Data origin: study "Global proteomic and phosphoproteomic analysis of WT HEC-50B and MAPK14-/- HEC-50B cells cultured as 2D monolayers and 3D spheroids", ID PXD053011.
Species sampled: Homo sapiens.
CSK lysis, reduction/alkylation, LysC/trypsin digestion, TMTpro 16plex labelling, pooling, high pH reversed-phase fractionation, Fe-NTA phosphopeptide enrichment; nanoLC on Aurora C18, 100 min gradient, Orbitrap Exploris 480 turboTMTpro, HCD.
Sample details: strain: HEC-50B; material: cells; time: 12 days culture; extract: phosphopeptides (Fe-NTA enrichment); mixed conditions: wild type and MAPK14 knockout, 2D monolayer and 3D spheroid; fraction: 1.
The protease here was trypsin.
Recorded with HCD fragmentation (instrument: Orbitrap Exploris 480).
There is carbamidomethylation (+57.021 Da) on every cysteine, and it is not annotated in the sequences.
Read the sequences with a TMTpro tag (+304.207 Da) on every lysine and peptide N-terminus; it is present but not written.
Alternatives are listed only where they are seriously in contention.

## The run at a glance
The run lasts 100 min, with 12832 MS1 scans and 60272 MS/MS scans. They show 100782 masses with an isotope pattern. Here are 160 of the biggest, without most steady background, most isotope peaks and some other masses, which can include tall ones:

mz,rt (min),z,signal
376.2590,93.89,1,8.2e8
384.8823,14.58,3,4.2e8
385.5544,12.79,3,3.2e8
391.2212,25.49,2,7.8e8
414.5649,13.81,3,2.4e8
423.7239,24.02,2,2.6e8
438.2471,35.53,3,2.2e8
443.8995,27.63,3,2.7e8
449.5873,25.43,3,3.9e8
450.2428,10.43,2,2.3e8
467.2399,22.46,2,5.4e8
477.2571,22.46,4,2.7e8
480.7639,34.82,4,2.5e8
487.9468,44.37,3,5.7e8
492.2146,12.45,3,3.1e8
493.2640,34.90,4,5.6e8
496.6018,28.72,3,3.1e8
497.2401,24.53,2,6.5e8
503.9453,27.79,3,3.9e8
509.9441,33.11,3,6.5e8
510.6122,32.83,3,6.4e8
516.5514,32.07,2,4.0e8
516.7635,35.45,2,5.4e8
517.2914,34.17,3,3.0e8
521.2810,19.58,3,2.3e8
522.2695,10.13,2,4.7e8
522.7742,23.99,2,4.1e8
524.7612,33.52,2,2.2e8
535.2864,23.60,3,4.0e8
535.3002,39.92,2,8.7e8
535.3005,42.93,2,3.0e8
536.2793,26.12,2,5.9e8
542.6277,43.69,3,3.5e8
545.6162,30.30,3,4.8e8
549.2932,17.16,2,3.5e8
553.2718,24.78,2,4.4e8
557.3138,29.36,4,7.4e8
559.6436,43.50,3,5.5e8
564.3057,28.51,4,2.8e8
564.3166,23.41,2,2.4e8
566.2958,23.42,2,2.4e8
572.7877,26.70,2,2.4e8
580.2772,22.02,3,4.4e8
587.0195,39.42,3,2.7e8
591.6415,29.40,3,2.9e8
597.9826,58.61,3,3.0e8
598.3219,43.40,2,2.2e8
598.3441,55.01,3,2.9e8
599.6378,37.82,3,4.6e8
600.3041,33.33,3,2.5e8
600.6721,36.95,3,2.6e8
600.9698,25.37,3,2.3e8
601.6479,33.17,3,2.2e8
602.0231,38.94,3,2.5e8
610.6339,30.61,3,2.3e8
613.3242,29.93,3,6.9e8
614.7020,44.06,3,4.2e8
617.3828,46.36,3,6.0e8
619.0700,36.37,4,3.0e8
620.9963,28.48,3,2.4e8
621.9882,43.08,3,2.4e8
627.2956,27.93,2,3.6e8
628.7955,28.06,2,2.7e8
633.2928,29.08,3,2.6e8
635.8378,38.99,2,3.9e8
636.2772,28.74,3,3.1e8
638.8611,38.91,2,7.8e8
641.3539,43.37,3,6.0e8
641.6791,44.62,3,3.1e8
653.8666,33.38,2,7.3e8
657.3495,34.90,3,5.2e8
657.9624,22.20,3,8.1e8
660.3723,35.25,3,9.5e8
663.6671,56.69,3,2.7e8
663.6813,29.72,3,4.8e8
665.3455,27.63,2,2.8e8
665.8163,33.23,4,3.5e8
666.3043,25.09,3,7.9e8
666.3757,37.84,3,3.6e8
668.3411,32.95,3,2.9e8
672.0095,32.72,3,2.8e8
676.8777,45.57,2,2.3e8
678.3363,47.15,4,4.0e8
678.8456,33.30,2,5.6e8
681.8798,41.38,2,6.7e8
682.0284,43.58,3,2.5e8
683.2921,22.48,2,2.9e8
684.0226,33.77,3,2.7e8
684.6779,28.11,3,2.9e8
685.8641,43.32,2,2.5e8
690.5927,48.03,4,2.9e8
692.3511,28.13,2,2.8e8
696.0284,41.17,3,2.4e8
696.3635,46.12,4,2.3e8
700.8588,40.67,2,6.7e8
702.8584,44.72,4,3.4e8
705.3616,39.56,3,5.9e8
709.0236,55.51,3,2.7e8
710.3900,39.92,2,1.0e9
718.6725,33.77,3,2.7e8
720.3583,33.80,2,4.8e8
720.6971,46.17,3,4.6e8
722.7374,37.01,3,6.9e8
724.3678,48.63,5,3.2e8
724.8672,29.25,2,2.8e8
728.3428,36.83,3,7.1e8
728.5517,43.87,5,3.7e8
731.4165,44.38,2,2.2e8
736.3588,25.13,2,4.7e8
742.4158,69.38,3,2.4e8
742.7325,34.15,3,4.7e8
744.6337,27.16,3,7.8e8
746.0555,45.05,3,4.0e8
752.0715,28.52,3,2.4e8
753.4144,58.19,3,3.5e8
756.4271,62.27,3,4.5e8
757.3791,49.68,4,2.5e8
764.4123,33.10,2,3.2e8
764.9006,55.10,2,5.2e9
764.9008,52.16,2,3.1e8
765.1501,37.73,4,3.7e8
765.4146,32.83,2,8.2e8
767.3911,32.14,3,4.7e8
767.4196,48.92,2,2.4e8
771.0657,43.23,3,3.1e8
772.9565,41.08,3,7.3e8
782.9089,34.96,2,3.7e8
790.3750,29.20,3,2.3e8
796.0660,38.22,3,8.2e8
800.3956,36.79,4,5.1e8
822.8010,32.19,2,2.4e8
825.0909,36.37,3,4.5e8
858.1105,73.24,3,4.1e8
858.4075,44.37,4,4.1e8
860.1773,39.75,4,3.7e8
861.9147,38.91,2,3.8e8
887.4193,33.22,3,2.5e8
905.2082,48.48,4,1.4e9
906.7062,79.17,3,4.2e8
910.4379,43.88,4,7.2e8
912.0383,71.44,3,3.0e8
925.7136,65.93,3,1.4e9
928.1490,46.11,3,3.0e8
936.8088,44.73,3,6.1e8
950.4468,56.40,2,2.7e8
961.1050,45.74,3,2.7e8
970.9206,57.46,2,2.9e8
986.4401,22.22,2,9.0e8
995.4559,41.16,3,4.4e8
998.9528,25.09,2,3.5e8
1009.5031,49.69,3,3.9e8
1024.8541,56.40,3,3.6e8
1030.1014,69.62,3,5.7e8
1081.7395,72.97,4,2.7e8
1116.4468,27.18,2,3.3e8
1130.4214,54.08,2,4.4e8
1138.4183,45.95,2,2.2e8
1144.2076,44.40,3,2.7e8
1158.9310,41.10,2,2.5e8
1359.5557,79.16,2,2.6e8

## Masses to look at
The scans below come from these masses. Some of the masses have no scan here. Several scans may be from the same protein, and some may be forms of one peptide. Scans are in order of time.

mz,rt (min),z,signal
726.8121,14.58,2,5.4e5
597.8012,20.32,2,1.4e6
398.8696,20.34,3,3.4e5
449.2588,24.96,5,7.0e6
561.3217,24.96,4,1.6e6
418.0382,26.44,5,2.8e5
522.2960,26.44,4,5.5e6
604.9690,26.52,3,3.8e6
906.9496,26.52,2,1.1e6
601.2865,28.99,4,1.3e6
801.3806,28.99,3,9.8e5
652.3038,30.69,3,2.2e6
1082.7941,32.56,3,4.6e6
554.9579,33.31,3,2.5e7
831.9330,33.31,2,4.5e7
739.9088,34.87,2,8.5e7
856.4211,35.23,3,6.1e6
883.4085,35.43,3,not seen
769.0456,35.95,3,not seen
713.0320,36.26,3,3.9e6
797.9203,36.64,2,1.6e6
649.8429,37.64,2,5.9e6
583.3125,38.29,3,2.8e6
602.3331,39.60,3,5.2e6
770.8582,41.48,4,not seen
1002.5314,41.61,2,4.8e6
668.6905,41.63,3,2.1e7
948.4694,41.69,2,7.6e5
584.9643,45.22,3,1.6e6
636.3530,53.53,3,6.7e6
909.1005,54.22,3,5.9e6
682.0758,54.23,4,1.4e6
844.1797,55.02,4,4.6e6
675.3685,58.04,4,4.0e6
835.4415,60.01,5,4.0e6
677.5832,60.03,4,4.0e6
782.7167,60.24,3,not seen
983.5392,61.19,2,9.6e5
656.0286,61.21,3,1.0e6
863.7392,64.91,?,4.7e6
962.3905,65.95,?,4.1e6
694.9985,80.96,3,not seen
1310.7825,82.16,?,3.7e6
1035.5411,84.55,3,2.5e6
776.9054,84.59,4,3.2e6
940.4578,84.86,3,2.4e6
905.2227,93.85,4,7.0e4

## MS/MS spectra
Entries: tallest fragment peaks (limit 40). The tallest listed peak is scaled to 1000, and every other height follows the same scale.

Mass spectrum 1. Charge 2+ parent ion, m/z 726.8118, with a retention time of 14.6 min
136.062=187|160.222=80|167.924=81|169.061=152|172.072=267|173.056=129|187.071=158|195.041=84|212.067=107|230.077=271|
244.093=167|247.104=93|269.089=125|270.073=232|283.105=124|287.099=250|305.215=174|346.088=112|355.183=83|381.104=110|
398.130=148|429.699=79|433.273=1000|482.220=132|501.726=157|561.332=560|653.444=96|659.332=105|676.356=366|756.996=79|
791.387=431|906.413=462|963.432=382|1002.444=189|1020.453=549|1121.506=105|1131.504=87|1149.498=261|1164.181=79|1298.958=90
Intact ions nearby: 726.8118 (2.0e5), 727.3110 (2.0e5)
First choice: QQDDDGGEGNN, probability 99%
Protein: 14-3-3 protein gamma (YWHAG, P61981)
Peak identities: {"internal GE-H2O": 169.061, "internal GN": 172.072, "internal DG": 173.056, "internal GE": 187.071, "y2-NH3": 230.077, "internal QD": 244.093, "y2": 247.104, "y3-NH3": 287.099, "tag ion": 305.215, "internal DDD": 346.088, "b1": 433.273, "b2": 561.332, "b3-NH3": 659.332, "b3": 676.356, "b4": 791.387, "b5": 906.413, "b6": 963.432, "b7-H2O": 1002.444, "b7": 1020.453, "a8": 1121.506, "b8": 1149.498}

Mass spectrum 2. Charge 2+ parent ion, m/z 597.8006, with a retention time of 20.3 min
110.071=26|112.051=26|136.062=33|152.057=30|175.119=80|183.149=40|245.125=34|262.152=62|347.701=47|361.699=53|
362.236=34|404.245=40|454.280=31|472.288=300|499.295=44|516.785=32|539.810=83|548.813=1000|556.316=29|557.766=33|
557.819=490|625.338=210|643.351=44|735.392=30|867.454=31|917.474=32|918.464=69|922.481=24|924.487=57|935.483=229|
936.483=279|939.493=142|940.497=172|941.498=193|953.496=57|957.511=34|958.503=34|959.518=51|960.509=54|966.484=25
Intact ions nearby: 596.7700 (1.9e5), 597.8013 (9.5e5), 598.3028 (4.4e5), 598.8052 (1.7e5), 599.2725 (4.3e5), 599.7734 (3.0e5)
First choice: GHGS[+79.9663]PISR, probability 99%
Protein: Zinc finger protein 391 (ZNF391, Q9UJN7)
Peak identities: {"imm(H)": 110.071, "y1": 175.119, "y2-NH3": 245.125, "y2": 262.152, "b5-H3PO4++": 361.699, "b1": 362.236, "y4-H2O": 454.280, "y4": 472.288, "b2": 499.295, "precursor-H3PO4++": 548.813, "b3": 556.316, "b4-H3PO4": 625.338, "y7-H3PO4": 735.392}

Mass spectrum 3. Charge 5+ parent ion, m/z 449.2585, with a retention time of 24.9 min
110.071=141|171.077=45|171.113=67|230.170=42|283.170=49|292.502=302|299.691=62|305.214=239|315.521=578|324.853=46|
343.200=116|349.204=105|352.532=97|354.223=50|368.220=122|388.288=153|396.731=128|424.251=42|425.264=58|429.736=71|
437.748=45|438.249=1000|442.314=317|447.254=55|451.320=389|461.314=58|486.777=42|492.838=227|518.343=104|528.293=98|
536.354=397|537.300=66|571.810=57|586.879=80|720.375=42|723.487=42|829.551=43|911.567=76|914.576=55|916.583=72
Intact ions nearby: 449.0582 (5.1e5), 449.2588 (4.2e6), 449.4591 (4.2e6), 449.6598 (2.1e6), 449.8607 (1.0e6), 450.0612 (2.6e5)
First choice: RHHGT[+79.9663]PTSTKK, probability 98%
Protein: BMP-2-inducible protein kinase (BMP2K, Q9NSY1)
Peak identities: {"imm(H)": 110.071, "b2++": 299.691, "tag ion": 305.214, "b3++": 368.220, "b4++": 396.731, "b5-H3PO4++": 438.249, "y2++": 442.314, "y1": 451.320, "b1": 461.314, "b6-H3PO4++": 486.777, "y3++": 492.838, "y4++": 536.354, "b7-H3PO4++": 537.300, "y5++": 586.879}

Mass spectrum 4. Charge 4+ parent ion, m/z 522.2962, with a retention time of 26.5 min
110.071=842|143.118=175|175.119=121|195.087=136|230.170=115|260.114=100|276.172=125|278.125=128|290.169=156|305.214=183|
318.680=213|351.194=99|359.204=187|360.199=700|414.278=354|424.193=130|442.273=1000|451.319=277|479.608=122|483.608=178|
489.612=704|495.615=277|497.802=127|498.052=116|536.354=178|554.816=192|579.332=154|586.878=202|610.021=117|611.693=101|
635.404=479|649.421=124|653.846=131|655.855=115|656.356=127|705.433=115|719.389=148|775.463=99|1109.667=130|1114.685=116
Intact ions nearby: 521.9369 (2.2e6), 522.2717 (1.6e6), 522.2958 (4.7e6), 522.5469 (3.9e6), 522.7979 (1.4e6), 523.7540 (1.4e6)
Relative to scan 3, this peptide measures about 156.10 Da lighter. Shared peaks include that scan's y1, y4++ and y5++. Shifted by that mass, divided by the ion's charge: scan 3's b3++ to 290.169 (b2++ here), b4++ to 318.680 (b3++ here).
First choice: HHGT[+79.9663]PTSTKK, probability 99%
Protein: BMP-2-inducible protein kinase (BMP2K, Q9NSY1)
Peak identities: {"imm(H)": 110.071, "internal HG": 195.087, "b2++": 290.169, "tag ion": 305.214, "b3++": 318.680, "b4-H3PO4++": 360.199, "a1": 414.278, "b1": 442.273, "y1": 451.319, "precursor-H3PO4++++": 497.802, "precursor-H3PO4++++ iso1": 498.052, "y4++": 536.354, "b2": 579.332, "y5++": 586.878, "y6++": 635.404, "y8-H3PO4++": 705.433, "b4-H3PO4": 719.389}

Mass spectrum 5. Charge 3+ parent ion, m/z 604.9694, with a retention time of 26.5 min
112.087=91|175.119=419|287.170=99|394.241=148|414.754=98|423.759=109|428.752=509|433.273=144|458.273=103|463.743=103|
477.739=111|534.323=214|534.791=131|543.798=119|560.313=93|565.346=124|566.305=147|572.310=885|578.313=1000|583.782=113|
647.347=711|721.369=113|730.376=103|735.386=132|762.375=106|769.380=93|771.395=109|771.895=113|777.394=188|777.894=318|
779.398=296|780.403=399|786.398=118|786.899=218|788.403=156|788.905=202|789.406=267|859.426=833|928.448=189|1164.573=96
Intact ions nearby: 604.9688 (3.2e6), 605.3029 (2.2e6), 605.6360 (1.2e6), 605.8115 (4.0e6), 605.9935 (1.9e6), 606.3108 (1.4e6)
First choice: QTPRS[+79.9663]PDSTANVR, probability 99%
Protein: SLIT-ROBO Rho GTPase-activating protein 2 (SRGAP2, O75044) (or a close relative)
Peak identities: {"imm(R-NH3)": 112.087, "y1": 175.119, "b4++": 394.241, "b5-H3PO4++": 428.752, "b1": 433.273, "b5++": 477.739, "b2": 534.323, "b7-H3PO4++": 534.791, "y5": 560.313, "precursor-H3PO4+++": 572.310, "b8-H3PO4++": 578.313, "b7++": 583.782, "y6": 647.347, "b11-H3PO4++": 721.369, "y7": 762.375, "y8": 859.426, "y9-H3PO4": 928.448}

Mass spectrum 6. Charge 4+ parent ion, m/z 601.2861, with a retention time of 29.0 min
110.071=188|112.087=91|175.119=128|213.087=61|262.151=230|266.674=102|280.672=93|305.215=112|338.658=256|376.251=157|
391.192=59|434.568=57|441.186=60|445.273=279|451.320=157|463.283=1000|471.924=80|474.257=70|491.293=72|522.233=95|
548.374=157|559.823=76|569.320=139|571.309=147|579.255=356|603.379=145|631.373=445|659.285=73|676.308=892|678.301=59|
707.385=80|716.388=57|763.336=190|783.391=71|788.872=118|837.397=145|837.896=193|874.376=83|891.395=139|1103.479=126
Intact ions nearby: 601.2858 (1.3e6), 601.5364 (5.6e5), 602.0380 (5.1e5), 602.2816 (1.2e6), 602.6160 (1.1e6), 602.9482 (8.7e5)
First choice: ASPAPPRHT[+79.9663]PDQSPGMESR, probability 99%
Protein: G protein-regulated inducer of neurite outgrowth 1 (GPRIN1, Q7Z2K8)
Peak identities: {"imm(H)": 110.071, "imm(R-NH3)": 112.087, "y1": 175.119, "internal PD": 213.087, "y2": 262.151, "tag ion": 305.215, "y6++": 338.658, "b1": 376.251, "y3": 391.192, "b2-H2O": 445.273, "b2": 463.283, "b7++": 491.293, "y4": 522.233, "b8++": 559.823, "y5": 579.255, "a4": 603.379, "b4": 631.373, "y6-NH3": 659.285, "y6": 676.308, "b11-H3PO4++": 707.385, "y7": 763.336, "y14-H3PO4++": 788.872, "y15-H3PO4++": 837.397, "y15-H3PO4++ iso1": 837.896, "y8-NH3": 874.376, "y8": 891.395, "y10": 1103.479}

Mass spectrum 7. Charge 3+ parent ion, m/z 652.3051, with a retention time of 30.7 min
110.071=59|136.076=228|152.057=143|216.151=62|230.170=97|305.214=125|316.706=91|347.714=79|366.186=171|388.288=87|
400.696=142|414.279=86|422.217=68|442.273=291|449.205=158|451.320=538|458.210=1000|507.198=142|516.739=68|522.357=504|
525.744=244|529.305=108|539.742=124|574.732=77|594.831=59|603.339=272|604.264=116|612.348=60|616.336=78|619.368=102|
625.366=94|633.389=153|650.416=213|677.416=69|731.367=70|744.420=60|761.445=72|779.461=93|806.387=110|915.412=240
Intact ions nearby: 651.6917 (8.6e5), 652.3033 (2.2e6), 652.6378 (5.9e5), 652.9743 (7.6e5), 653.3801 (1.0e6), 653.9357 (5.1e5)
First choice: HSSDS[+79.9663]DYEQAK, probability 99%
Protein: BMP-2-inducible protein kinase (BMP2K, Q9NSY1)
Peak identities: {"imm(H)": 110.071, "imm(Y)": 136.076, "tag ion": 305.214, "b4++": 366.186, "b5-H3PO4++": 400.696, "a1": 414.279, "b1": 442.273, "y1": 451.320, "b6-H3PO4++": 458.210, "b6++": 507.198, "y2": 522.357, "b2": 529.305, "b7-H3PO4++": 539.742, "b8-H3PO4++": 604.264, "b3": 616.336, "y3-NH3": 633.389, "y3": 650.416, "b4": 731.367, "y4-H2O": 761.445, "y4": 779.461, "b6-H3PO4": 915.412}

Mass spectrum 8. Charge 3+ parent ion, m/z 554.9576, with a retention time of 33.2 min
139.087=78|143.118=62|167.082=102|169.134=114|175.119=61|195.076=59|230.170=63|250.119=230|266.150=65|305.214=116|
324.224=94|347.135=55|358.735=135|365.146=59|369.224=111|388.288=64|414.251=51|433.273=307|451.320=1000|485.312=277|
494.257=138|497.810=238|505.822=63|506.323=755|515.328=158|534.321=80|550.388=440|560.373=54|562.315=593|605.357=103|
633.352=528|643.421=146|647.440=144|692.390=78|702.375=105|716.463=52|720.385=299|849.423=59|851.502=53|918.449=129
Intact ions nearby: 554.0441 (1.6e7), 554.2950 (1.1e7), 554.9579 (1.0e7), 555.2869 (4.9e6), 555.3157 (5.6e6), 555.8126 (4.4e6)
First choice: QEASES[+79.9663]PVK, probability 99%
Protein: Forkhead box protein K2 (FOXK2, Q01167)
Peak identities: {"tag ion": 305.214, "y3++": 324.224, "y4-H3PO4++": 358.735, "b1": 433.273, "y1": 451.320, "a2": 534.321, "y2": 550.388, "b2": 562.315, "a3": 605.357, "b3": 633.352, "y3": 647.440, "a4": 692.390, "b4-H2O": 702.375, "y4-H3PO4": 716.463, "b4": 720.385, "b5": 849.423, "b6-H3PO4": 918.449}

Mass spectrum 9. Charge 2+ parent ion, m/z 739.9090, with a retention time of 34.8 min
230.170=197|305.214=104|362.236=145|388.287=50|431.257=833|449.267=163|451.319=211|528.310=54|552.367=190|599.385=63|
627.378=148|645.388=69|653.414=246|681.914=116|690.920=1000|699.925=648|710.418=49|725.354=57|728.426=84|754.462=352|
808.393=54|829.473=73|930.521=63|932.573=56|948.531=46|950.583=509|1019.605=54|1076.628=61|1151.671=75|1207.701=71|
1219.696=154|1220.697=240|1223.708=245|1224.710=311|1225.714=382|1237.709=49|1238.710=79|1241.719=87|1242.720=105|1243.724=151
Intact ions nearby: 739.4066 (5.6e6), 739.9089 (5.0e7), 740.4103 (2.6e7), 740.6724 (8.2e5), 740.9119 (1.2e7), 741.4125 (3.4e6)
First choice: GS[+79.9663]PVTTTK, probability 99%
Protein: G protein-regulated inducer of neurite outgrowth 1 (GPRIN1, Q7Z2K8)
Peak identities: {"tag ion": 305.214, "b1": 362.236, "b2-H3PO4": 431.257, "y1": 451.319, "b3-H3PO4": 528.310, "y2": 552.367, "b4-H3PO4": 627.378, "y3": 653.414, "precursor-H3PO4++": 690.920, "b4": 725.354, "b5-H3PO4": 728.426, "y4": 754.462, "b5-H2O": 808.393, "b6-H3PO4": 829.473, "b7-H3PO4": 930.521, "y6-H2O": 932.573, "y6": 950.583, "y7-H3PO4": 1019.605}

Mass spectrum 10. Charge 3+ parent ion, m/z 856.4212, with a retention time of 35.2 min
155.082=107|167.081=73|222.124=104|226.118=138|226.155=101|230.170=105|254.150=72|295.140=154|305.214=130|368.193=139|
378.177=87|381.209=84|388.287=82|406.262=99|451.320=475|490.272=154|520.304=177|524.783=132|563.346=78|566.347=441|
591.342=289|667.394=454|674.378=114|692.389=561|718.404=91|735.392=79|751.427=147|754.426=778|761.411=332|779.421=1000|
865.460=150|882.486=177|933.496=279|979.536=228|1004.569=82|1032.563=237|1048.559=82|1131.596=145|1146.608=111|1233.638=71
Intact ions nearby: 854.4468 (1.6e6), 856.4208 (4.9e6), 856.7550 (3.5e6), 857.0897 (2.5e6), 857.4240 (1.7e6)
First choice: TNATSPGVNSSTS[+79.9663]PQSTDK, probability 95%
Protein: SLIT-ROBO Rho GTPase-activating protein 2 (SRGAP2, O75044)
Peak identities: {"internal PG": 155.082, "internal PQ": 226.118, "internal PGV": 254.150, "tag ion": 305.214, "internal PGVN": 368.193, "b1": 406.262, "y1": 451.320, "y6++": 490.272, "b2": 520.304, "y7-H3PO4++": 524.783, "a3": 563.346, "y2": 566.347, "b3": 591.342, "y3": 667.394, "b4-H2O": 674.378, "b4": 692.389, "a5": 751.427, "y4": 754.426, "b5-H2O": 761.411, "b5": 779.421, "y5-NH3": 865.460, "y5": 882.486, "b7": 933.496, "y6": 979.536, "a8": 1004.569, "b8": 1032.563, "y7-H3PO4": 1048.559, "b9": 1146.608, "b10": 1233.638}

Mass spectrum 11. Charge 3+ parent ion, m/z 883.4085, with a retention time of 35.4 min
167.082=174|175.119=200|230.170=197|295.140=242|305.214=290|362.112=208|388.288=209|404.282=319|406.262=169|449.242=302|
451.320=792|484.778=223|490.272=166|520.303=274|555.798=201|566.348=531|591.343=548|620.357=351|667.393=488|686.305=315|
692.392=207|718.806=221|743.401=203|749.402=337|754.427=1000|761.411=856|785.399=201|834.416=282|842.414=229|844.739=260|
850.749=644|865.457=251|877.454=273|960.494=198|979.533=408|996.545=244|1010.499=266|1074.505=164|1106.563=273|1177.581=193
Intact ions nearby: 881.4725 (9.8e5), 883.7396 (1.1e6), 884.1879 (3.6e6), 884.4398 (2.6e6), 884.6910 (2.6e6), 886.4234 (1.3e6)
First choice: TNATS[+79.9663]PGVNSSTS[+79.9663]PQSTDK with an M+1 precursor, probability 45% or TNATS[+79.9663]PGVNS[+79.9663]STSPQSTDK with an M+1 precursor, probability 20% or TNATS[+79.9663]PGVNSS[+79.9663]TSPQSTDK with an M+1 precursor, probability 20% or TNATS[+79.9663]PGVNSST[+79.9663]SPQSTDK with an M+1 precursor, probability 5%
Protein: SLIT-ROBO Rho GTPase-activating protein 2 (SRGAP2, O75044)
Peak identities, taking the likeliest candidate: {"tag ion": 305.214, "b1": 406.262, "y1": 451.320, "y6++": 490.272, "b2": 520.303, "y2": 566.348, "b3": 591.343, "y3": 667.393, "b4": 692.392, "y4": 754.427, "b5-H3PO4": 761.411, "y5-NH3": 865.457, "y6": 979.533}

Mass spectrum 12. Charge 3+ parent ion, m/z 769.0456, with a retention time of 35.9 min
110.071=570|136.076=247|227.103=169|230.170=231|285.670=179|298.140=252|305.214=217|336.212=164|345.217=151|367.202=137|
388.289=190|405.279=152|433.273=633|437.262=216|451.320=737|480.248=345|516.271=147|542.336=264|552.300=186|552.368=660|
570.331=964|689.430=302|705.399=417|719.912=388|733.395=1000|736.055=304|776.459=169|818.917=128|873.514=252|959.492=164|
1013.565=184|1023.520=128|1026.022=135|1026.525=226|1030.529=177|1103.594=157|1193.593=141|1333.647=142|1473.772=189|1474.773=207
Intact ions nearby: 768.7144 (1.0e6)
First choice: QHYPEAYAS[+79.9663]PSHTK with an M+1 precursor, probability 99%
Protein: Paired box protein Pax-8 (PAX8, Q06710)
Peak identities: {"imm(H)": 110.071, "imm(Y)": 136.076, "internal PE": 227.103, "b2++": 285.670, "internal PEA": 298.140, "tag ion": 305.214, "y3-H2O++": 336.212, "y3++": 345.217, "b3++": 367.202, "a1": 405.279, "b1": 433.273, "y5++": 437.262, "y1": 451.320, "b5++": 480.248, "a2": 542.336, "y2": 552.368, "b2": 570.331, "y3": 689.430, "a3": 705.399, "b3": 733.395, "precursor-H3PO4+++": 736.055, "y4": 776.459, "y12-H3PO4++": 818.917, "y5": 873.514, "b5": 959.492, "y7-H3PO4": 1013.565, "b6": 1030.529, "b7": 1193.593, "b9-H3PO4": 1333.647, "y11-H3PO4": 1473.772, "y11-H3PO4 iso1": 1474.773}

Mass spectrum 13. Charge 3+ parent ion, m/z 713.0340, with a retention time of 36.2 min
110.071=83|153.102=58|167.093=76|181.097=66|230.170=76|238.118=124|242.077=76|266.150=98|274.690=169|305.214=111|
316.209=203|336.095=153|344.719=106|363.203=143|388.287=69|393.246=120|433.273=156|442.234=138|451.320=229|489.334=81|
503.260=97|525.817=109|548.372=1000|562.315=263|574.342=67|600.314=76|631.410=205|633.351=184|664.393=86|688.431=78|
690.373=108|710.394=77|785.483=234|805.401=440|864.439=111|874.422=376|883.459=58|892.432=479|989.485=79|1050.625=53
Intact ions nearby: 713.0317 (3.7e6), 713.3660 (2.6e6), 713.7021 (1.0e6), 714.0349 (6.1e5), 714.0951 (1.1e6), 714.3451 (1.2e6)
First choice: QEAGDSPPPAPGT[+79.9663]PK, probability 99%
Protein: Transcription initiation factor TFIID subunit 6 (TAF6, P49848)
Peak identities: {"internal PPA": 266.150, "y2++": 274.690, "tag ion": 305.214, "y3-H3PO4++": 316.209, "internal PGT[+79.9663]": 336.095, "y4-H3PO4++": 344.719, "internal PPPA": 363.203, "y5-H3PO4++": 393.246, "b1": 433.273, "y5++": 442.234, "y1": 451.320, "y8-H3PO4++": 525.817, "y2": 548.372, "b2": 562.315, "y9-H3PO4++": 574.342, "y3-H3PO4": 631.410, "b3": 633.351, "y4-H3PO4": 688.431, "b4": 690.373, "y5-H3PO4": 785.483, "b5": 805.401, "a6": 864.439, "b6-H2O": 874.422, "y5": 883.459, "b6": 892.432, "b7": 989.485, "y8-H3PO4": 1050.625}

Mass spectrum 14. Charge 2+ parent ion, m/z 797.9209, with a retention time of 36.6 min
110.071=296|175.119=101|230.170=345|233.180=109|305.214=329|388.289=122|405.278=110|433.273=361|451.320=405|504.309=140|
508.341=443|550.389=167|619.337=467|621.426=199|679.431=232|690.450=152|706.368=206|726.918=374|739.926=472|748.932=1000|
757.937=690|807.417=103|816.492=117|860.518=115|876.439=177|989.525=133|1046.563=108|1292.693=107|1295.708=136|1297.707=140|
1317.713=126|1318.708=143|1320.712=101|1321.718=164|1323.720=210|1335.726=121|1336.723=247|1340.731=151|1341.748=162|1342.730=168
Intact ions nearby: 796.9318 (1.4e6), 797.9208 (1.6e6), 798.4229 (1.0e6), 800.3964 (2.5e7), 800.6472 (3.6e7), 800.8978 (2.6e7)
First choice: QADSTS[+79.9663]IGK, probability 99%
Protein: G protein-regulated inducer of neurite outgrowth 1 (GPRIN1, Q7Z2K8)
Peak identities: {"tag ion": 305.214, "a1": 405.278, "b1": 433.273, "y1": 451.320, "b2": 504.309, "y2": 508.341, "b3": 619.337, "y3": 621.426, "y4-H3PO4": 690.450, "b4": 706.368, "precursor-H3PO4++": 748.932, "b5": 807.417, "b6-H3PO4": 876.439, "b7-H3PO4": 989.525}

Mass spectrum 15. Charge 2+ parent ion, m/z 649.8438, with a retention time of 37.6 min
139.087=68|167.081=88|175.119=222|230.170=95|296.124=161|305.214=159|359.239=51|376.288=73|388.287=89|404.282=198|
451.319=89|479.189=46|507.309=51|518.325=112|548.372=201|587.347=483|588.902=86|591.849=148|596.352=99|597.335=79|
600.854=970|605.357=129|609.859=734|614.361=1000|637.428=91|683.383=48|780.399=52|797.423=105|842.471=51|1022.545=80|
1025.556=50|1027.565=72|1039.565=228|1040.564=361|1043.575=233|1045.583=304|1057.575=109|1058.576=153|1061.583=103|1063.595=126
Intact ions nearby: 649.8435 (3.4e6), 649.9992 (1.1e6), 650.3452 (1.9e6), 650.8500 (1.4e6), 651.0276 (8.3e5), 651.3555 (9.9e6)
First choice: VNS[+79.9663]PGTLAR, probability 98%
Protein: Smoothelin (SMTN, P53814)
Peak identities: {"y1": 175.119, "tag ion": 305.214, "y3": 359.239, "a1": 376.288, "b1": 404.282, "b2": 518.325, "b3-H3PO4": 587.347, "y6-H2O": 596.352, "y6-NH3": 597.335, "precursor-H3PO4++": 600.854, "y6": 614.361, "y7-H3PO4": 683.383, "y8-H3PO4": 797.423, "b6-H3PO4": 842.471}

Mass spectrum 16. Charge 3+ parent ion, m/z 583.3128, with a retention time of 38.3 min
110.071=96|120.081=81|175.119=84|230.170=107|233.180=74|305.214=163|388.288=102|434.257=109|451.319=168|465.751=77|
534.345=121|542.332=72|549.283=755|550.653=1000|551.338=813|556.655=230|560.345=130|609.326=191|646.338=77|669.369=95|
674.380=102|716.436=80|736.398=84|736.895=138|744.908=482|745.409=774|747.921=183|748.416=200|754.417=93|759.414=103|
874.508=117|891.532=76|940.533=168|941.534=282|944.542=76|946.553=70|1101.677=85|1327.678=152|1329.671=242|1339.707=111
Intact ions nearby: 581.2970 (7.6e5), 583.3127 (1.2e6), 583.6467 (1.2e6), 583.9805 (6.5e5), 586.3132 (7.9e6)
First choice: EDPISAGS[+79.9663]RK, probability 70% or EDPIS[+79.9663]AGSRK, probability 25%
Protein: G protein-regulated inducer of neurite outgrowth 1 (GPRIN1, Q7Z2K8)
Peak identities, taking the likeliest candidate: {"tag ion": 305.214, "b1": 434.257, "y1": 451.319, "b2": 549.283, "precursor-H3PO4+++": 550.653, "y8-H3PO4++": 551.338, "b3": 646.338, "b4": 759.414, "y6-H3PO4": 891.532, "y8-H3PO4": 1101.677}

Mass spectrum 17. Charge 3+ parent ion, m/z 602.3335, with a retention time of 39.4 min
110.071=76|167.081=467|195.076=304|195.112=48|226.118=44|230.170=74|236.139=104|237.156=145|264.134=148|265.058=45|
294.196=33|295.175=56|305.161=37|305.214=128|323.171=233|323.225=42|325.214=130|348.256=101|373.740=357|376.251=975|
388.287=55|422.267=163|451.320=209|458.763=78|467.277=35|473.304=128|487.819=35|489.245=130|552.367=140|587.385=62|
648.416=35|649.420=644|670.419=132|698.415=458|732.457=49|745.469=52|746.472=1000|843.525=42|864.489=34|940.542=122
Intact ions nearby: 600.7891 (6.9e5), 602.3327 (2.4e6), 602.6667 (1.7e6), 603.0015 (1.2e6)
First choice: APPQPS[+79.9663]PPPTK, probability 99%
Protein: Transcription initiation factor TFIID subunit 6 (TAF6, P49848)
Peak identities: {"internal PP": 195.112, "internal PQ": 226.118, "internal PS[+79.9663]": 265.058, "tag ion": 305.214, "internal PPQ": 323.171, "y3++": 325.214, "a1": 348.256, "y4++": 373.740, "b1": 376.251, "y5++": 422.267, "y1": 451.320, "b2": 473.304, "y2": 552.367, "y3": 649.420, "a4": 670.419, "b4": 698.415, "y4": 746.472, "y5": 843.525, "b6-H3PO4": 864.489}

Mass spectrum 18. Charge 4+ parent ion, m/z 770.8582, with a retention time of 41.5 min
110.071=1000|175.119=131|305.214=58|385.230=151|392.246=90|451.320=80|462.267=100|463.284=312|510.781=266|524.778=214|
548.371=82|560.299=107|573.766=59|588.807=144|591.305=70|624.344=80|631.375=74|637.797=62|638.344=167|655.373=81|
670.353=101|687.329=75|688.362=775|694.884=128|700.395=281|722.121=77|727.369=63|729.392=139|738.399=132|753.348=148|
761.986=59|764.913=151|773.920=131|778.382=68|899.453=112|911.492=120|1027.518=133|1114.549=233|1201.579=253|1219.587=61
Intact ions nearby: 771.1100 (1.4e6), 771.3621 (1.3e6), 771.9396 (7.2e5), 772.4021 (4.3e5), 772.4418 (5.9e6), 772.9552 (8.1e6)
First choice: SAPAS[+79.9663]PNHAGVLSAHSSGAQT[+79.9663]PESLSR, probability 98%
Protein: Forkhead box protein K2 (FOXK2, Q01167)
Peak identities: {"imm(H)": 110.071, "y1": 175.119, "tag ion": 305.214, "b1": 392.246, "y4": 462.267, "b2": 463.284, "b8-H3PO4++": 524.778, "b9-H3PO4++": 560.299, "b8++": 573.766, "b10-H3PO4++": 588.807, "y5": 591.305, "b4": 631.375, "b10++": 637.797, "b11-H3PO4++": 638.344, "y6-H2O": 670.353, "b11++": 687.329, "y6": 688.362, "b12-H3PO4++": 694.884, "b5-H3PO4": 700.395, "b13-H3PO4++": 738.399, "b14-H3PO4++": 773.920, "b13-H2O++": 778.382, "y8-H3PO4": 899.453, "b7-H3PO4": 911.492, "y10-H3PO4": 1027.518, "y11-H3PO4": 1114.549, "y12-H3PO4": 1201.579}

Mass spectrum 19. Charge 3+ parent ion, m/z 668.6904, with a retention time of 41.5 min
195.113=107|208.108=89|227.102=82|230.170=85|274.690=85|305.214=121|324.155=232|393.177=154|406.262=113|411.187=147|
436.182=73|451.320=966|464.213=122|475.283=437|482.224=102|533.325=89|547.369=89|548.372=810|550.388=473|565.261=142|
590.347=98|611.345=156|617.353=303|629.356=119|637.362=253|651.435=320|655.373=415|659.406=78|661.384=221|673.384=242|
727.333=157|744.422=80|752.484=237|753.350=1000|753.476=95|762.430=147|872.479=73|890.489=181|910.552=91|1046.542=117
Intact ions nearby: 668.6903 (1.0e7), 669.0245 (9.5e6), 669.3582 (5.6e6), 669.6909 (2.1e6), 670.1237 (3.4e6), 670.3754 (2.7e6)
First choice: TS[+79.9663]PTPPESATTVK, probability 85% or TSPT[+79.9663]PPESATTVK, probability 10%
Protein: Cytospin-B (SPECC1, Q5M775)
Peak identities, taking the likeliest candidate: {"internal PP": 195.113, "internal PE": 227.102, "tag ion": 305.214, "internal PPE": 324.155, "b1": 406.262, "internal PPES": 411.187, "y1": 451.320, "b2-H3PO4": 475.283, "internal PPESA": 482.224, "y2": 550.388, "y9++": 617.353, "y3": 651.435, "b4-H3PO4": 673.384, "y4": 752.484, "b4-H2O": 753.350, "y6": 910.552}

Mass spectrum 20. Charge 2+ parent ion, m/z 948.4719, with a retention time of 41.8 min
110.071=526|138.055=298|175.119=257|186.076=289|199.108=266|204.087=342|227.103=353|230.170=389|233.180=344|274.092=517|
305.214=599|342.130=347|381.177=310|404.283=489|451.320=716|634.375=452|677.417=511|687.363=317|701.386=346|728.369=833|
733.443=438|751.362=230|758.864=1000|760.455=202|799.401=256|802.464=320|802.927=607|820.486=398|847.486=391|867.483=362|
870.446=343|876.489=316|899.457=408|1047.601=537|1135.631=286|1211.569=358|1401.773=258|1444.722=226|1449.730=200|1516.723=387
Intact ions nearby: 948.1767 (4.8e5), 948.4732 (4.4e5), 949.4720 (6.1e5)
First choice: SEM[+15.9949]T[+79.9663]PEELQK, probability 45% or S[+79.9663]EM[+15.9949]TPEELQK, probability 15%
Protein: Small nuclear ribonucleoprotein Sm D2 (SNRPD2, P62316), if the peptide is right
Peak identities, taking the likeliest candidate: {"tag ion": 305.214, "y1": 451.320, "b4-H3PO4": 751.362, "y6": 1047.601, "y7-NH3": 1211.569}

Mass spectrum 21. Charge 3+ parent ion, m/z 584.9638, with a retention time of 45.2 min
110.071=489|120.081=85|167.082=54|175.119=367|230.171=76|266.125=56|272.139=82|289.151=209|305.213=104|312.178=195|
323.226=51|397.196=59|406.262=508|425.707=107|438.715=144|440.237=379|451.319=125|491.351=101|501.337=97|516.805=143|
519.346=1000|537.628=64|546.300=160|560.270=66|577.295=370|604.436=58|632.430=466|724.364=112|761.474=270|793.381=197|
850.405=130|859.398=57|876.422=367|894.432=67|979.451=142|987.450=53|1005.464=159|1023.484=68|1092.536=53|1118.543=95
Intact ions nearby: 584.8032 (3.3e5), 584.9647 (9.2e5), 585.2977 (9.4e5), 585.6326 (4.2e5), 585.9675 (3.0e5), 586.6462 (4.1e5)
First choice: TILETS[+79.9663]FHQHR, probability 98%
Protein: Cytospin-B (SPECC1, Q5M775)
Peak identities: {"imm(H)": 110.071, "imm(F)": 120.081, "y1": 175.119, "internal HQ": 266.125, "y4++": 289.151, "tag ion": 305.213, "y2": 312.178, "y6-H3PO4++": 397.196, "b1": 406.262, "y3": 440.237, "a2": 491.351, "b2-H2O": 501.337, "b2": 519.346, "y4-NH3": 560.270, "y4": 577.295, "a3": 604.436, "b3": 632.430, "y5": 724.364, "b4": 761.474, "y6-H3PO4": 793.381, "y7-H3PO4": 894.432, "y8-H3PO4": 1023.484}

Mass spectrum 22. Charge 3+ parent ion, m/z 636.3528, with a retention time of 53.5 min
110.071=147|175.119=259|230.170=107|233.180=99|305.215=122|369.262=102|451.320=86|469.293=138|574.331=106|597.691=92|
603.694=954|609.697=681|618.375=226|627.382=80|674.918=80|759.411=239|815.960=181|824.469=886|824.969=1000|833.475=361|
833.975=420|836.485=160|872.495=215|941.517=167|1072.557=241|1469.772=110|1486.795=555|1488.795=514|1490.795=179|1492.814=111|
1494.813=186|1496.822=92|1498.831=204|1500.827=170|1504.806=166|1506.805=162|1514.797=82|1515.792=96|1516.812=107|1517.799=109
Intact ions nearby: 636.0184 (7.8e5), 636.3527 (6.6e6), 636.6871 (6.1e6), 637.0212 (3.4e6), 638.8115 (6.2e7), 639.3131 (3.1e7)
First choice: KMS[+79.9663]LGQLQSAR, probability 99%
Protein: LIM and cysteine-rich domains protein 1 (LMCD1, Q9NZU5)
Peak identities: {"y1": 175.119, "tag ion": 305.215, "b1++": 369.262, "b3-H3PO4++": 469.293, "y5": 574.331, "precursor-H3PO4+++": 603.694, "b6-H3PO4++": 618.375, "b7-H3PO4++": 674.918, "y7": 759.411, "y8": 872.495, "y9-H3PO4": 941.517, "y10-H3PO4": 1072.557}

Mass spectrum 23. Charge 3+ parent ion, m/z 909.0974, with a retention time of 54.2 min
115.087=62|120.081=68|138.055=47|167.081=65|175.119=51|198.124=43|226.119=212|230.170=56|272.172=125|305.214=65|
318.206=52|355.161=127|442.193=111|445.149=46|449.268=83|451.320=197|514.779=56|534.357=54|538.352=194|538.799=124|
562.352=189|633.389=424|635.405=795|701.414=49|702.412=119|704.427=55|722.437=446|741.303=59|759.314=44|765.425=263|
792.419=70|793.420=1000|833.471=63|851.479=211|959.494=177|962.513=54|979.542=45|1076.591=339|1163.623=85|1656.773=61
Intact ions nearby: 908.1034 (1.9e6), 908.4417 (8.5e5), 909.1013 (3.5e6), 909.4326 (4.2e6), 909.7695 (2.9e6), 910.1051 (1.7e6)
First choice: GSLACPS[+79.9663]PTCFSPQESPSK, probability 95%
Protein: G protein-regulated inducer of neurite outgrowth 1 (GPRIN1, Q7Z2K8)
Peak identities: {"imm(F)": 120.081, "internal PQ-CO": 198.124, "internal PQ": 226.119, "tag ion": 305.214, "y3++": 318.206, "internal PQE": 355.161, "internal SPQE": 442.193, "b2": 449.268, "y1": 451.320, "a3": 534.357, "y2": 538.352, "y7++": 538.799, "b3": 562.352, "b4": 633.389, "y3": 635.405, "y4-H2O": 704.427, "y4": 722.437, "a5": 765.425, "b5": 793.420, "y5-H2O": 833.471, "y5": 851.479, "b7-H3PO4": 959.494, "y6-NH3": 962.513, "y6": 979.542, "y7": 1076.591, "y8": 1163.623}

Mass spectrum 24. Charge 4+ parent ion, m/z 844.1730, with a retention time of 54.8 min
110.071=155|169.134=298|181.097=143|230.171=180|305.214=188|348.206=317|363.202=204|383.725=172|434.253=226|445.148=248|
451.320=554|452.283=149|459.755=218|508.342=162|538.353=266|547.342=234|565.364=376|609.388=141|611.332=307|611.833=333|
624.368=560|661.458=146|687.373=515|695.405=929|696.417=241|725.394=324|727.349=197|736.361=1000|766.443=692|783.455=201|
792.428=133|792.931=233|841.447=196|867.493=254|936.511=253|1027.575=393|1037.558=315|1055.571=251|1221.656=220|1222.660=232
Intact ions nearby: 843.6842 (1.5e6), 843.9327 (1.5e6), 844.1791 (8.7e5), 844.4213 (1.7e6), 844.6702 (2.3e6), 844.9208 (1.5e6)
First choice: GGPTSHPSPVPPPASSPS[+79.9663]PLSGSALCGGK with an M+2 precursor, probability 30% or GGPTSHPSPVPPPASS[+79.9663]PSPLSGSALCGGK with an M+2 precursor, probability 25% or GGPTSHPSPVPPPASSPSPLSGS[+79.9663]ALCGGK with an M+2 precursor, probability 10% or GGPTSHPSPVPPPASSPSPLS[+79.9663]GSALCGGK with an M+2 precursor, probability 10%
Protein: Transcription initiation factor TFIID subunit 6 (TAF6, P49848)
Peak identities, taking the likeliest candidate: {"imm(H)": 110.071, "tag ion": 305.214, "y4++": 363.202, "y1": 451.320, "y2": 508.342, "y3": 565.364, "b10++": 611.332, "b10++ iso1": 611.833, "y4": 725.394, "b14++": 792.428, "b14++ iso1": 792.931, "b6": 841.447, "b10": 1221.656, "b10 iso1": 1222.660}

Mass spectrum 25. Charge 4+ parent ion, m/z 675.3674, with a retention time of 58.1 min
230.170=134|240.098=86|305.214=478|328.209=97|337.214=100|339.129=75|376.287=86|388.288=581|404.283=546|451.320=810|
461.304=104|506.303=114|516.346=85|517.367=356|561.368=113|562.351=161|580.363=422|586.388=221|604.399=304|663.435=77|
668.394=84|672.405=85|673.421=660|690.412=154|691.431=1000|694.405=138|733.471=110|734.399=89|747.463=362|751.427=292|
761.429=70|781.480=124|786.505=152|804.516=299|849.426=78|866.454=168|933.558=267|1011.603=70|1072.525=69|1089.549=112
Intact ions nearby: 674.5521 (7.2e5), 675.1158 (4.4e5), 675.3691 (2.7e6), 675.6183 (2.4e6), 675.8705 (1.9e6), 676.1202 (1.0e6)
First choice: VISSIEQKTS[+79.9663]ADGNEK, probability 75% or VISSIEQKT[+79.9663]SADGNEK, probability 25%
Protein: 14-3-3 protein gamma (YWHAG, P61981)
Peak identities, taking the likeliest candidate: {"tag ion": 305.214, "a1": 376.287, "b1": 404.283, "y1": 451.320, "b2": 517.367, "internal QK": 561.368, "y2-H2O": 562.351, "y2": 580.363, "b3-H2O": 586.388, "b3": 604.399, "a4": 663.435, "internal EQK-H2O": 672.405, "b4-H2O": 673.421, "internal EQK": 690.412, "b4": 691.431, "y3": 694.405, "y4-NH3": 734.399, "b8++": 747.463, "y4": 751.427, "b5-H2O": 786.505, "b5": 804.516, "y5-NH3": 849.426, "y5": 866.454, "b6": 933.558}

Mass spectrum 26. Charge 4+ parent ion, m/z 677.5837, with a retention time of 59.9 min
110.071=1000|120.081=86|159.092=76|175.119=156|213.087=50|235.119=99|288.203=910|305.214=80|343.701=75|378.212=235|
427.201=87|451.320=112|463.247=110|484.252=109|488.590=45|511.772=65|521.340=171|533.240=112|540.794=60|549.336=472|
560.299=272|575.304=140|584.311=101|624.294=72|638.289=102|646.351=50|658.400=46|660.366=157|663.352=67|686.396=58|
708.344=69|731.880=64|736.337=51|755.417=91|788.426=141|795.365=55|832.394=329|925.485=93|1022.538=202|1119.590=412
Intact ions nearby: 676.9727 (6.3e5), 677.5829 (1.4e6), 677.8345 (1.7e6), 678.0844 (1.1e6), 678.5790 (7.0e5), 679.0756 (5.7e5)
First choice: PFHS[+79.9663]PDLSWHPPHQGLSDIR, probability 99%
Protein: BMP-2-inducible protein kinase (BMP2K, Q9NSY1)
Peak identities: {"imm(H)": 110.071, "imm(F)": 120.081, "imm(W)": 159.092, "y1": 175.119, "internal PD": 213.087, "internal HP": 235.119, "y2": 288.203, "tag ion": 305.214, "b3++": 343.701, "b4-H3PO4++": 378.212, "b4++": 427.201, "y8++": 463.247, "b6-H3PO4++": 484.252, "y9++": 511.772, "a2": 521.340, "b6++": 533.240, "b7-H3PO4++": 540.794, "b2": 549.336, "y10++": 560.299, "b8-H3PO4++": 584.311, "b8-H2O++": 624.294, "a3": 658.400, "y6": 660.366, "b3": 686.396, "internal PDLSWH": 736.337, "b4-H3PO4": 755.417, "y7": 788.426, "y8": 925.485, "y9": 1022.538, "y10": 1119.590}

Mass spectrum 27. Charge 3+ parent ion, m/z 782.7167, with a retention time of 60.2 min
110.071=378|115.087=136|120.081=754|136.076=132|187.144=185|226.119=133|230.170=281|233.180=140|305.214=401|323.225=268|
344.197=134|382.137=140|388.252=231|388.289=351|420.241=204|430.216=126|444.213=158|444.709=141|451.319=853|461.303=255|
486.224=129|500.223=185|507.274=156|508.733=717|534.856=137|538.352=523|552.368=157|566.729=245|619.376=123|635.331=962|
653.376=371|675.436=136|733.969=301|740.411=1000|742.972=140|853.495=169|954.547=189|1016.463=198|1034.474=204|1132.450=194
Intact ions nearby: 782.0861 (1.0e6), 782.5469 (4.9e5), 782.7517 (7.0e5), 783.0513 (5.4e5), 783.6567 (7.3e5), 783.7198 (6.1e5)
First choice: DSQSS[+79.9663]NEFLTISDSK, probability 55% or DSQS[+79.9663]SNEFLTISDSK, probability 40%
Protein: BMP-2-inducible protein kinase (BMP2K, Q9NSY1)
Peak identities, taking the likeliest candidate: {"imm(F)": 120.081, "tag ion": 305.214, "b1": 420.241, "y1": 451.319, "b2": 507.274, "y2": 538.352, "b3": 635.331, "y3": 653.376, "y4": 740.411, "y5": 853.495, "y6": 954.547, "b7-H3PO4": 1034.474, "b7": 1132.450}

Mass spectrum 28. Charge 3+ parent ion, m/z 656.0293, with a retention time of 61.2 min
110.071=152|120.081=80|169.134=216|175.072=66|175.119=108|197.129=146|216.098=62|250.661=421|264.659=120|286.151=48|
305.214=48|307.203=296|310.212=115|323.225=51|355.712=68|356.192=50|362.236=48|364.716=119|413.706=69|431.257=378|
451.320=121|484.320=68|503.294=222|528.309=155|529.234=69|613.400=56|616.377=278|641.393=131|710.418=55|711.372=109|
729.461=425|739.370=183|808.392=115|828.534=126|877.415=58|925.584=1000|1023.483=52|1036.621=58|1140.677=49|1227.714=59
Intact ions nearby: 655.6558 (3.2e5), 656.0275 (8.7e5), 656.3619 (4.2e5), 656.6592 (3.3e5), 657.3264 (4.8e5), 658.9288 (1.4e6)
First choice: GS[+79.9663]PLSSQPVLITVQR, probability 99%
Protein: Forkhead box protein K2 (FOXK2, Q01167)
Peak identities: {"internal PV-CO": 169.134, "internal SS": 175.072, "y1": 175.119, "internal PV": 197.129, "internal SQ": 216.098, "y2-NH3": 286.151, "tag ion": 305.214, "internal PVL": 310.212, "b1": 362.236, "b2-H3PO4": 431.257, "y4": 503.294, "b3-H3PO4": 528.309, "b2": 529.234, "y5": 616.377, "b4-H3PO4": 641.393, "y13-H2O++": 710.418, "a4": 711.372, "y6": 729.461, "b4": 739.370, "b5-H2O": 808.392, "y7": 828.534, "y8": 925.584, "b7-H2O": 1023.483, "y9-NH3": 1036.621, "y10": 1140.677, "y11": 1227.714}

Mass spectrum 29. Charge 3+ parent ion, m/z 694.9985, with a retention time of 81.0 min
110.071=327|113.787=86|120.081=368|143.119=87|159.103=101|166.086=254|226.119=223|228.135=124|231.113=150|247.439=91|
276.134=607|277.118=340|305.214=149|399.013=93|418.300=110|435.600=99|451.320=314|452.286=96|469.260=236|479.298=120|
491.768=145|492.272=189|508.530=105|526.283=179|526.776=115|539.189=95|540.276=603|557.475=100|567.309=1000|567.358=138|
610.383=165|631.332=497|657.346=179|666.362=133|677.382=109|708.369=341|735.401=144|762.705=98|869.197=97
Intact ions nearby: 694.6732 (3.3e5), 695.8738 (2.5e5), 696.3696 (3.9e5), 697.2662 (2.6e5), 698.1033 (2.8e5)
First choice: none found

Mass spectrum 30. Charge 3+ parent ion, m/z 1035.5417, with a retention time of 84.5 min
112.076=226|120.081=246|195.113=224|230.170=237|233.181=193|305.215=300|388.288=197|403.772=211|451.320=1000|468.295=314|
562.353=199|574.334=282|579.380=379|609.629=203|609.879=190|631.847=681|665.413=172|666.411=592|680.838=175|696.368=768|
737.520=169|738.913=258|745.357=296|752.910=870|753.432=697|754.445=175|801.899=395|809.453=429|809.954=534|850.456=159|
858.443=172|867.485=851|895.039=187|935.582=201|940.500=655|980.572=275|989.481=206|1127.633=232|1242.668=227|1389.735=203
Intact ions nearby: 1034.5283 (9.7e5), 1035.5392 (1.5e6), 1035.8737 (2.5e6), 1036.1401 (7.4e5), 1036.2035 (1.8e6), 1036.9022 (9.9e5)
First choice: KS[+79.9663]EPDDELLFDFLNSSQK, probability 99%
Protein: Golgin subfamily A member 5 (GOLGA5, Q8TBA6)
Peak identities: {"imm(F)": 120.081, "tag ion": 305.215, "b2-H3PO4++": 403.772, "y1": 451.320, "b3-H3PO4++": 468.295, "y2-NH3": 562.353, "b5-H3PO4++": 574.334, "y2": 579.380, "b6-H3PO4++": 631.847, "y3": 666.411, "b6++": 680.838, "b7-H3PO4++": 696.368, "b1": 737.520, "b7++": 745.357, "b8-H3PO4++": 752.910, "y4": 753.432, "b8++": 801.899, "b9-H3PO4++": 809.453, "b9-H3PO4++ iso1": 809.954, "y5-NH3": 850.456, "b9++": 858.443, "y5": 867.485, "b3-H3PO4": 935.582, "b11-H3PO4++": 940.500, "y6": 980.572, "b11++": 989.481, "y7": 1127.633, "y8": 1242.668, "y9": 1389.735}

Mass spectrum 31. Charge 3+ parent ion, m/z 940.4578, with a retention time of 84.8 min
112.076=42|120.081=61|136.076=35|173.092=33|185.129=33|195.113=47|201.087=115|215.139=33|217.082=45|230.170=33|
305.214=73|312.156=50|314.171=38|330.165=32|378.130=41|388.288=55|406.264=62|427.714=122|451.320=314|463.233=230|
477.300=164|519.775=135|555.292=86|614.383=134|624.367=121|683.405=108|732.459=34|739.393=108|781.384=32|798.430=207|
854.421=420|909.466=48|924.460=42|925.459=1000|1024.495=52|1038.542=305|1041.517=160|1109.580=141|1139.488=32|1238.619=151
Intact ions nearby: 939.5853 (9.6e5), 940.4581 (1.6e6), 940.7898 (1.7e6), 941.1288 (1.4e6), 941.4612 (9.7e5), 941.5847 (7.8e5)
First choice: TAFDDAIAELDTLNEDS[+79.9663]YK, probability 99%
Protein: 14-3-3 protein gamma (YWHAG, P61981)
Peak identities: {"imm(F)": 120.081, "imm(Y)": 136.076, "internal AE-CO": 173.092, "internal AI": 185.129, "internal AE": 201.087, "internal TL": 215.139, "internal DT": 217.082, "tag ion": 305.214, "internal LDT-H2O": 312.156, "internal IAE": 314.171, "internal LDT": 330.165, "internal FDD": 378.130, "b1": 406.264, "y1": 451.320, "b2": 477.300, "y2": 614.383, "b3": 624.367, "y3-H3PO4": 683.405, "b4": 739.393, "y3": 781.384, "y4-H3PO4": 798.430, "b5": 854.421, "b6": 925.459, "b7": 1038.542, "y6-H3PO4": 1041.517, "b8": 1109.580, "y6": 1139.488, "b9": 1238.619}

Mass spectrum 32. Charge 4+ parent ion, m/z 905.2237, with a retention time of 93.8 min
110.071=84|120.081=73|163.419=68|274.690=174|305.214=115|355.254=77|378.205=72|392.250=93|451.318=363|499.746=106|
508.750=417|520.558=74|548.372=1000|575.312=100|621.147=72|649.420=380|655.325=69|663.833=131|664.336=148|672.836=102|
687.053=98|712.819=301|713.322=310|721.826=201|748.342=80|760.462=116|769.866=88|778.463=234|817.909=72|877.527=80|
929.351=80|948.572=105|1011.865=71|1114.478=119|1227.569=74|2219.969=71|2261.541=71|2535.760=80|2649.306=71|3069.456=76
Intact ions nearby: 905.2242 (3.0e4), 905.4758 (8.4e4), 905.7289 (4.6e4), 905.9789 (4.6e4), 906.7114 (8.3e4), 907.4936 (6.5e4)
First choice: SGS[+79.9663]GPTQDLNTILLTSAQLSSDVAVETPK, probability 75% or SGSGPT[+79.9663]QDLNTILLTSAQLSSDVAVETPK, probability 15%
Protein: BMP-2-inducible protein kinase (BMP2K, Q9NSY1)
Peak identities, taking the likeliest candidate: {"y2++": 274.690, "tag ion": 305.214, "b1": 392.250, "y1": 451.318, "y2": 548.372, "b4-H3PO4": 575.312, "y3": 649.420, "y4-H2O": 760.462, "y4": 778.463, "y5": 877.527, "y6": 948.572, "b8": 1114.478, "b9": 1227.569}

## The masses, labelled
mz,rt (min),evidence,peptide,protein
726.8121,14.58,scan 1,QQDDDGGEGNN,YWHAG
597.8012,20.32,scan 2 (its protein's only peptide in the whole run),GHGS[+79.9663]PISR,ZNF391 (rests on one peptide)
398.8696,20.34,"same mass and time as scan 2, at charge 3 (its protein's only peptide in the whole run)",GHGS[+79.9663]PISR,ZNF391 (rests on one peptide)
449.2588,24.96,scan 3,RHHGT[+79.9663]PTSTKK,BMP2K
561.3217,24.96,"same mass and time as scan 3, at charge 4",RHHGT[+79.9663]PTSTKK,BMP2K
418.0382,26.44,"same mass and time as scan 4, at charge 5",HHGT[+79.9663]PTSTKK,BMP2K
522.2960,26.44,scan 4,HHGT[+79.9663]PTSTKK,BMP2K
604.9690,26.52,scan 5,QTPRS[+79.9663]PDSTANVR,SRGAP2 (or a close relative)
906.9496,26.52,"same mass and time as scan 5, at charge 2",QTPRS[+79.9663]PDSTANVR,SRGAP2 (or a close relative)
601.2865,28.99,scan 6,ASPAPPRHT[+79.9663]PDQSPGMESR,GPRIN1
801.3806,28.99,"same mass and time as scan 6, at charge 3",ASPAPPRHT[+79.9663]PDQSPGMESR,GPRIN1
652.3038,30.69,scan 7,HSSDS[+79.9663]DYEQAK,BMP2K
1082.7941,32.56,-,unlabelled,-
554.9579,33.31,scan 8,QEASES[+79.9663]PVK,FOXK2
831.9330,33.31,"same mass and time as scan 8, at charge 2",QEASES[+79.9663]PVK,FOXK2
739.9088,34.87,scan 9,GS[+79.9663]PVTTTK,GPRIN1
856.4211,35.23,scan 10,TNATSPGVNSSTS[+79.9663]PQSTDK,SRGAP2
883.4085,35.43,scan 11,TNATS[+79.9663]PGVNSSTS[+79.9663]PQSTDK with an M+1 precursor (site uncertain),SRGAP2
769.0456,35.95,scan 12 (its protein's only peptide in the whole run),QHYPEAYAS[+79.9663]PSHTK with an M+1 precursor,PAX8 (rests on one peptide)
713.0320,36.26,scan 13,QEAGDSPPPAPGT[+79.9663]PK,TAF6
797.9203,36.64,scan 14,QADSTS[+79.9663]IGK,GPRIN1
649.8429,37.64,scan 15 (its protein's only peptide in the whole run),VNS[+79.9663]PGTLAR,SMTN (rests on one peptide)
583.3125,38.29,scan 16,EDPISAGS[+79.9663]RK (site uncertain),GPRIN1
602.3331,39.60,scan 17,APPQPS[+79.9663]PPPTK,TAF6
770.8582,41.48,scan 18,SAPAS[+79.9663]PNHAGVLSAHSSGAQT[+79.9663]PESLSR,FOXK2
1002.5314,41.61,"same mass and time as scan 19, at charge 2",TS[+79.9663]PTPPESATTVK (site uncertain),SPECC1
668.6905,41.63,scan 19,TS[+79.9663]PTPPESATTVK (site uncertain),SPECC1
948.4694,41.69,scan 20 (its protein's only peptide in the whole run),SEM[+15.9949]T[+79.9663]PEELQK (only a guess),"SNRPD2, if the peptide is right (rests on one peptide)"
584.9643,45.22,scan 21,TILETS[+79.9663]FHQHR,SPECC1
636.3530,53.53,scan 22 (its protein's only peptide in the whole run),KMS[+79.9663]LGQLQSAR,LMCD1 (rests on one peptide)
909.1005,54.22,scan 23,GSLACPS[+79.9663]PTCFSPQESPSK,GPRIN1
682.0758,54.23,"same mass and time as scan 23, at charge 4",GSLACPS[+79.9663]PTCFSPQESPSK,GPRIN1
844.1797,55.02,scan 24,GGPTSHPSPVPPPASSPS[+79.9663]PLSGSALCGGK with an M+2 precursor (site uncertain),TAF6
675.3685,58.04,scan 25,VISSIEQKTS[+79.9663]ADGNEK (site uncertain),YWHAG
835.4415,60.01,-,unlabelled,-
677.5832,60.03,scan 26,PFHS[+79.9663]PDLSWHPPHQGLSDIR,BMP2K
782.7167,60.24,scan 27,DSQSS[+79.9663]NEFLTISDSK (site uncertain),BMP2K
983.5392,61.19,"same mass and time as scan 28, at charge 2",GS[+79.9663]PLSSQPVLITVQR,FOXK2
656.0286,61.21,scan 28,GS[+79.9663]PLSSQPVLITVQR,FOXK2
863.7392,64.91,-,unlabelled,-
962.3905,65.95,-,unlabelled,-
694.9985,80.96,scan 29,unlabelled,-
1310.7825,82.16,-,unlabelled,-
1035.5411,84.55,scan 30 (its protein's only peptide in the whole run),KS[+79.9663]EPDDELLFDFLNSSQK,GOLGA5 (rests on one peptide)
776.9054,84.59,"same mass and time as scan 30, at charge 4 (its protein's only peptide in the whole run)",KS[+79.9663]EPDDELLFDFLNSSQK,GOLGA5 (rests on one peptide)
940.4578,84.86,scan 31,TAFDDAIAELDTLNEDS[+79.9663]YK,YWHAG
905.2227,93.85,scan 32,SGS[+79.9663]GPTQDLNTILLTSAQLSSDVAVETPK (site uncertain),BMP2K

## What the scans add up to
- Scans 1, 25 and 31: 3 peptides of 14-3-3 protein gamma (YWHAG, P61981). These scans cover residues 62-77, 199-217 and 237-247 of its 247 residues.
- Scans 3, 4, 7, 26, 27 and 32: 6 peptides of BMP-2-inducible protein kinase (BMP2K, Q9NSY1). These scans cover residues 800-810, 824-852, 996-1006, 1028-1042 and 1073-1092 of its 1161 residues.
- Scans 5, 10 and 11: 2 peptides of SLIT-ROBO Rho GTPase-activating protein 2 (SRGAP2, O75044). These scans cover residues 202-214 and 1049-1067 of its 1071 residues. 1 of the peptides could also come from a close relative.
- Scans 6, 9, 14, 16 and 23: 5 peptides of G protein-regulated inducer of neurite outgrowth 1 (GPRIN1, Q7Z2K8). These scans cover residues 52-70, 89-107, 160-168, 464-473 and 614-621 of its 1008 residues.
- Scans 8, 18 and 28: 3 peptides of Forkhead box protein K2 (FOXK2, Q01167). These scans cover residues 165-173, 369-395 and 427-441 of its 660 residues.
- Scans 13, 17 and 24: 3 peptides of Transcription initiation factor TFIID subunit 6 (TAF6, P49848). These scans cover residues 527-537 and 619-662 of its 677 residues.
- Scans 19 and 21: 2 peptides of Cytospin-B (SPECC1, Q5M775). These scans cover residues 420-430 and 809-821 of its 1068 residues.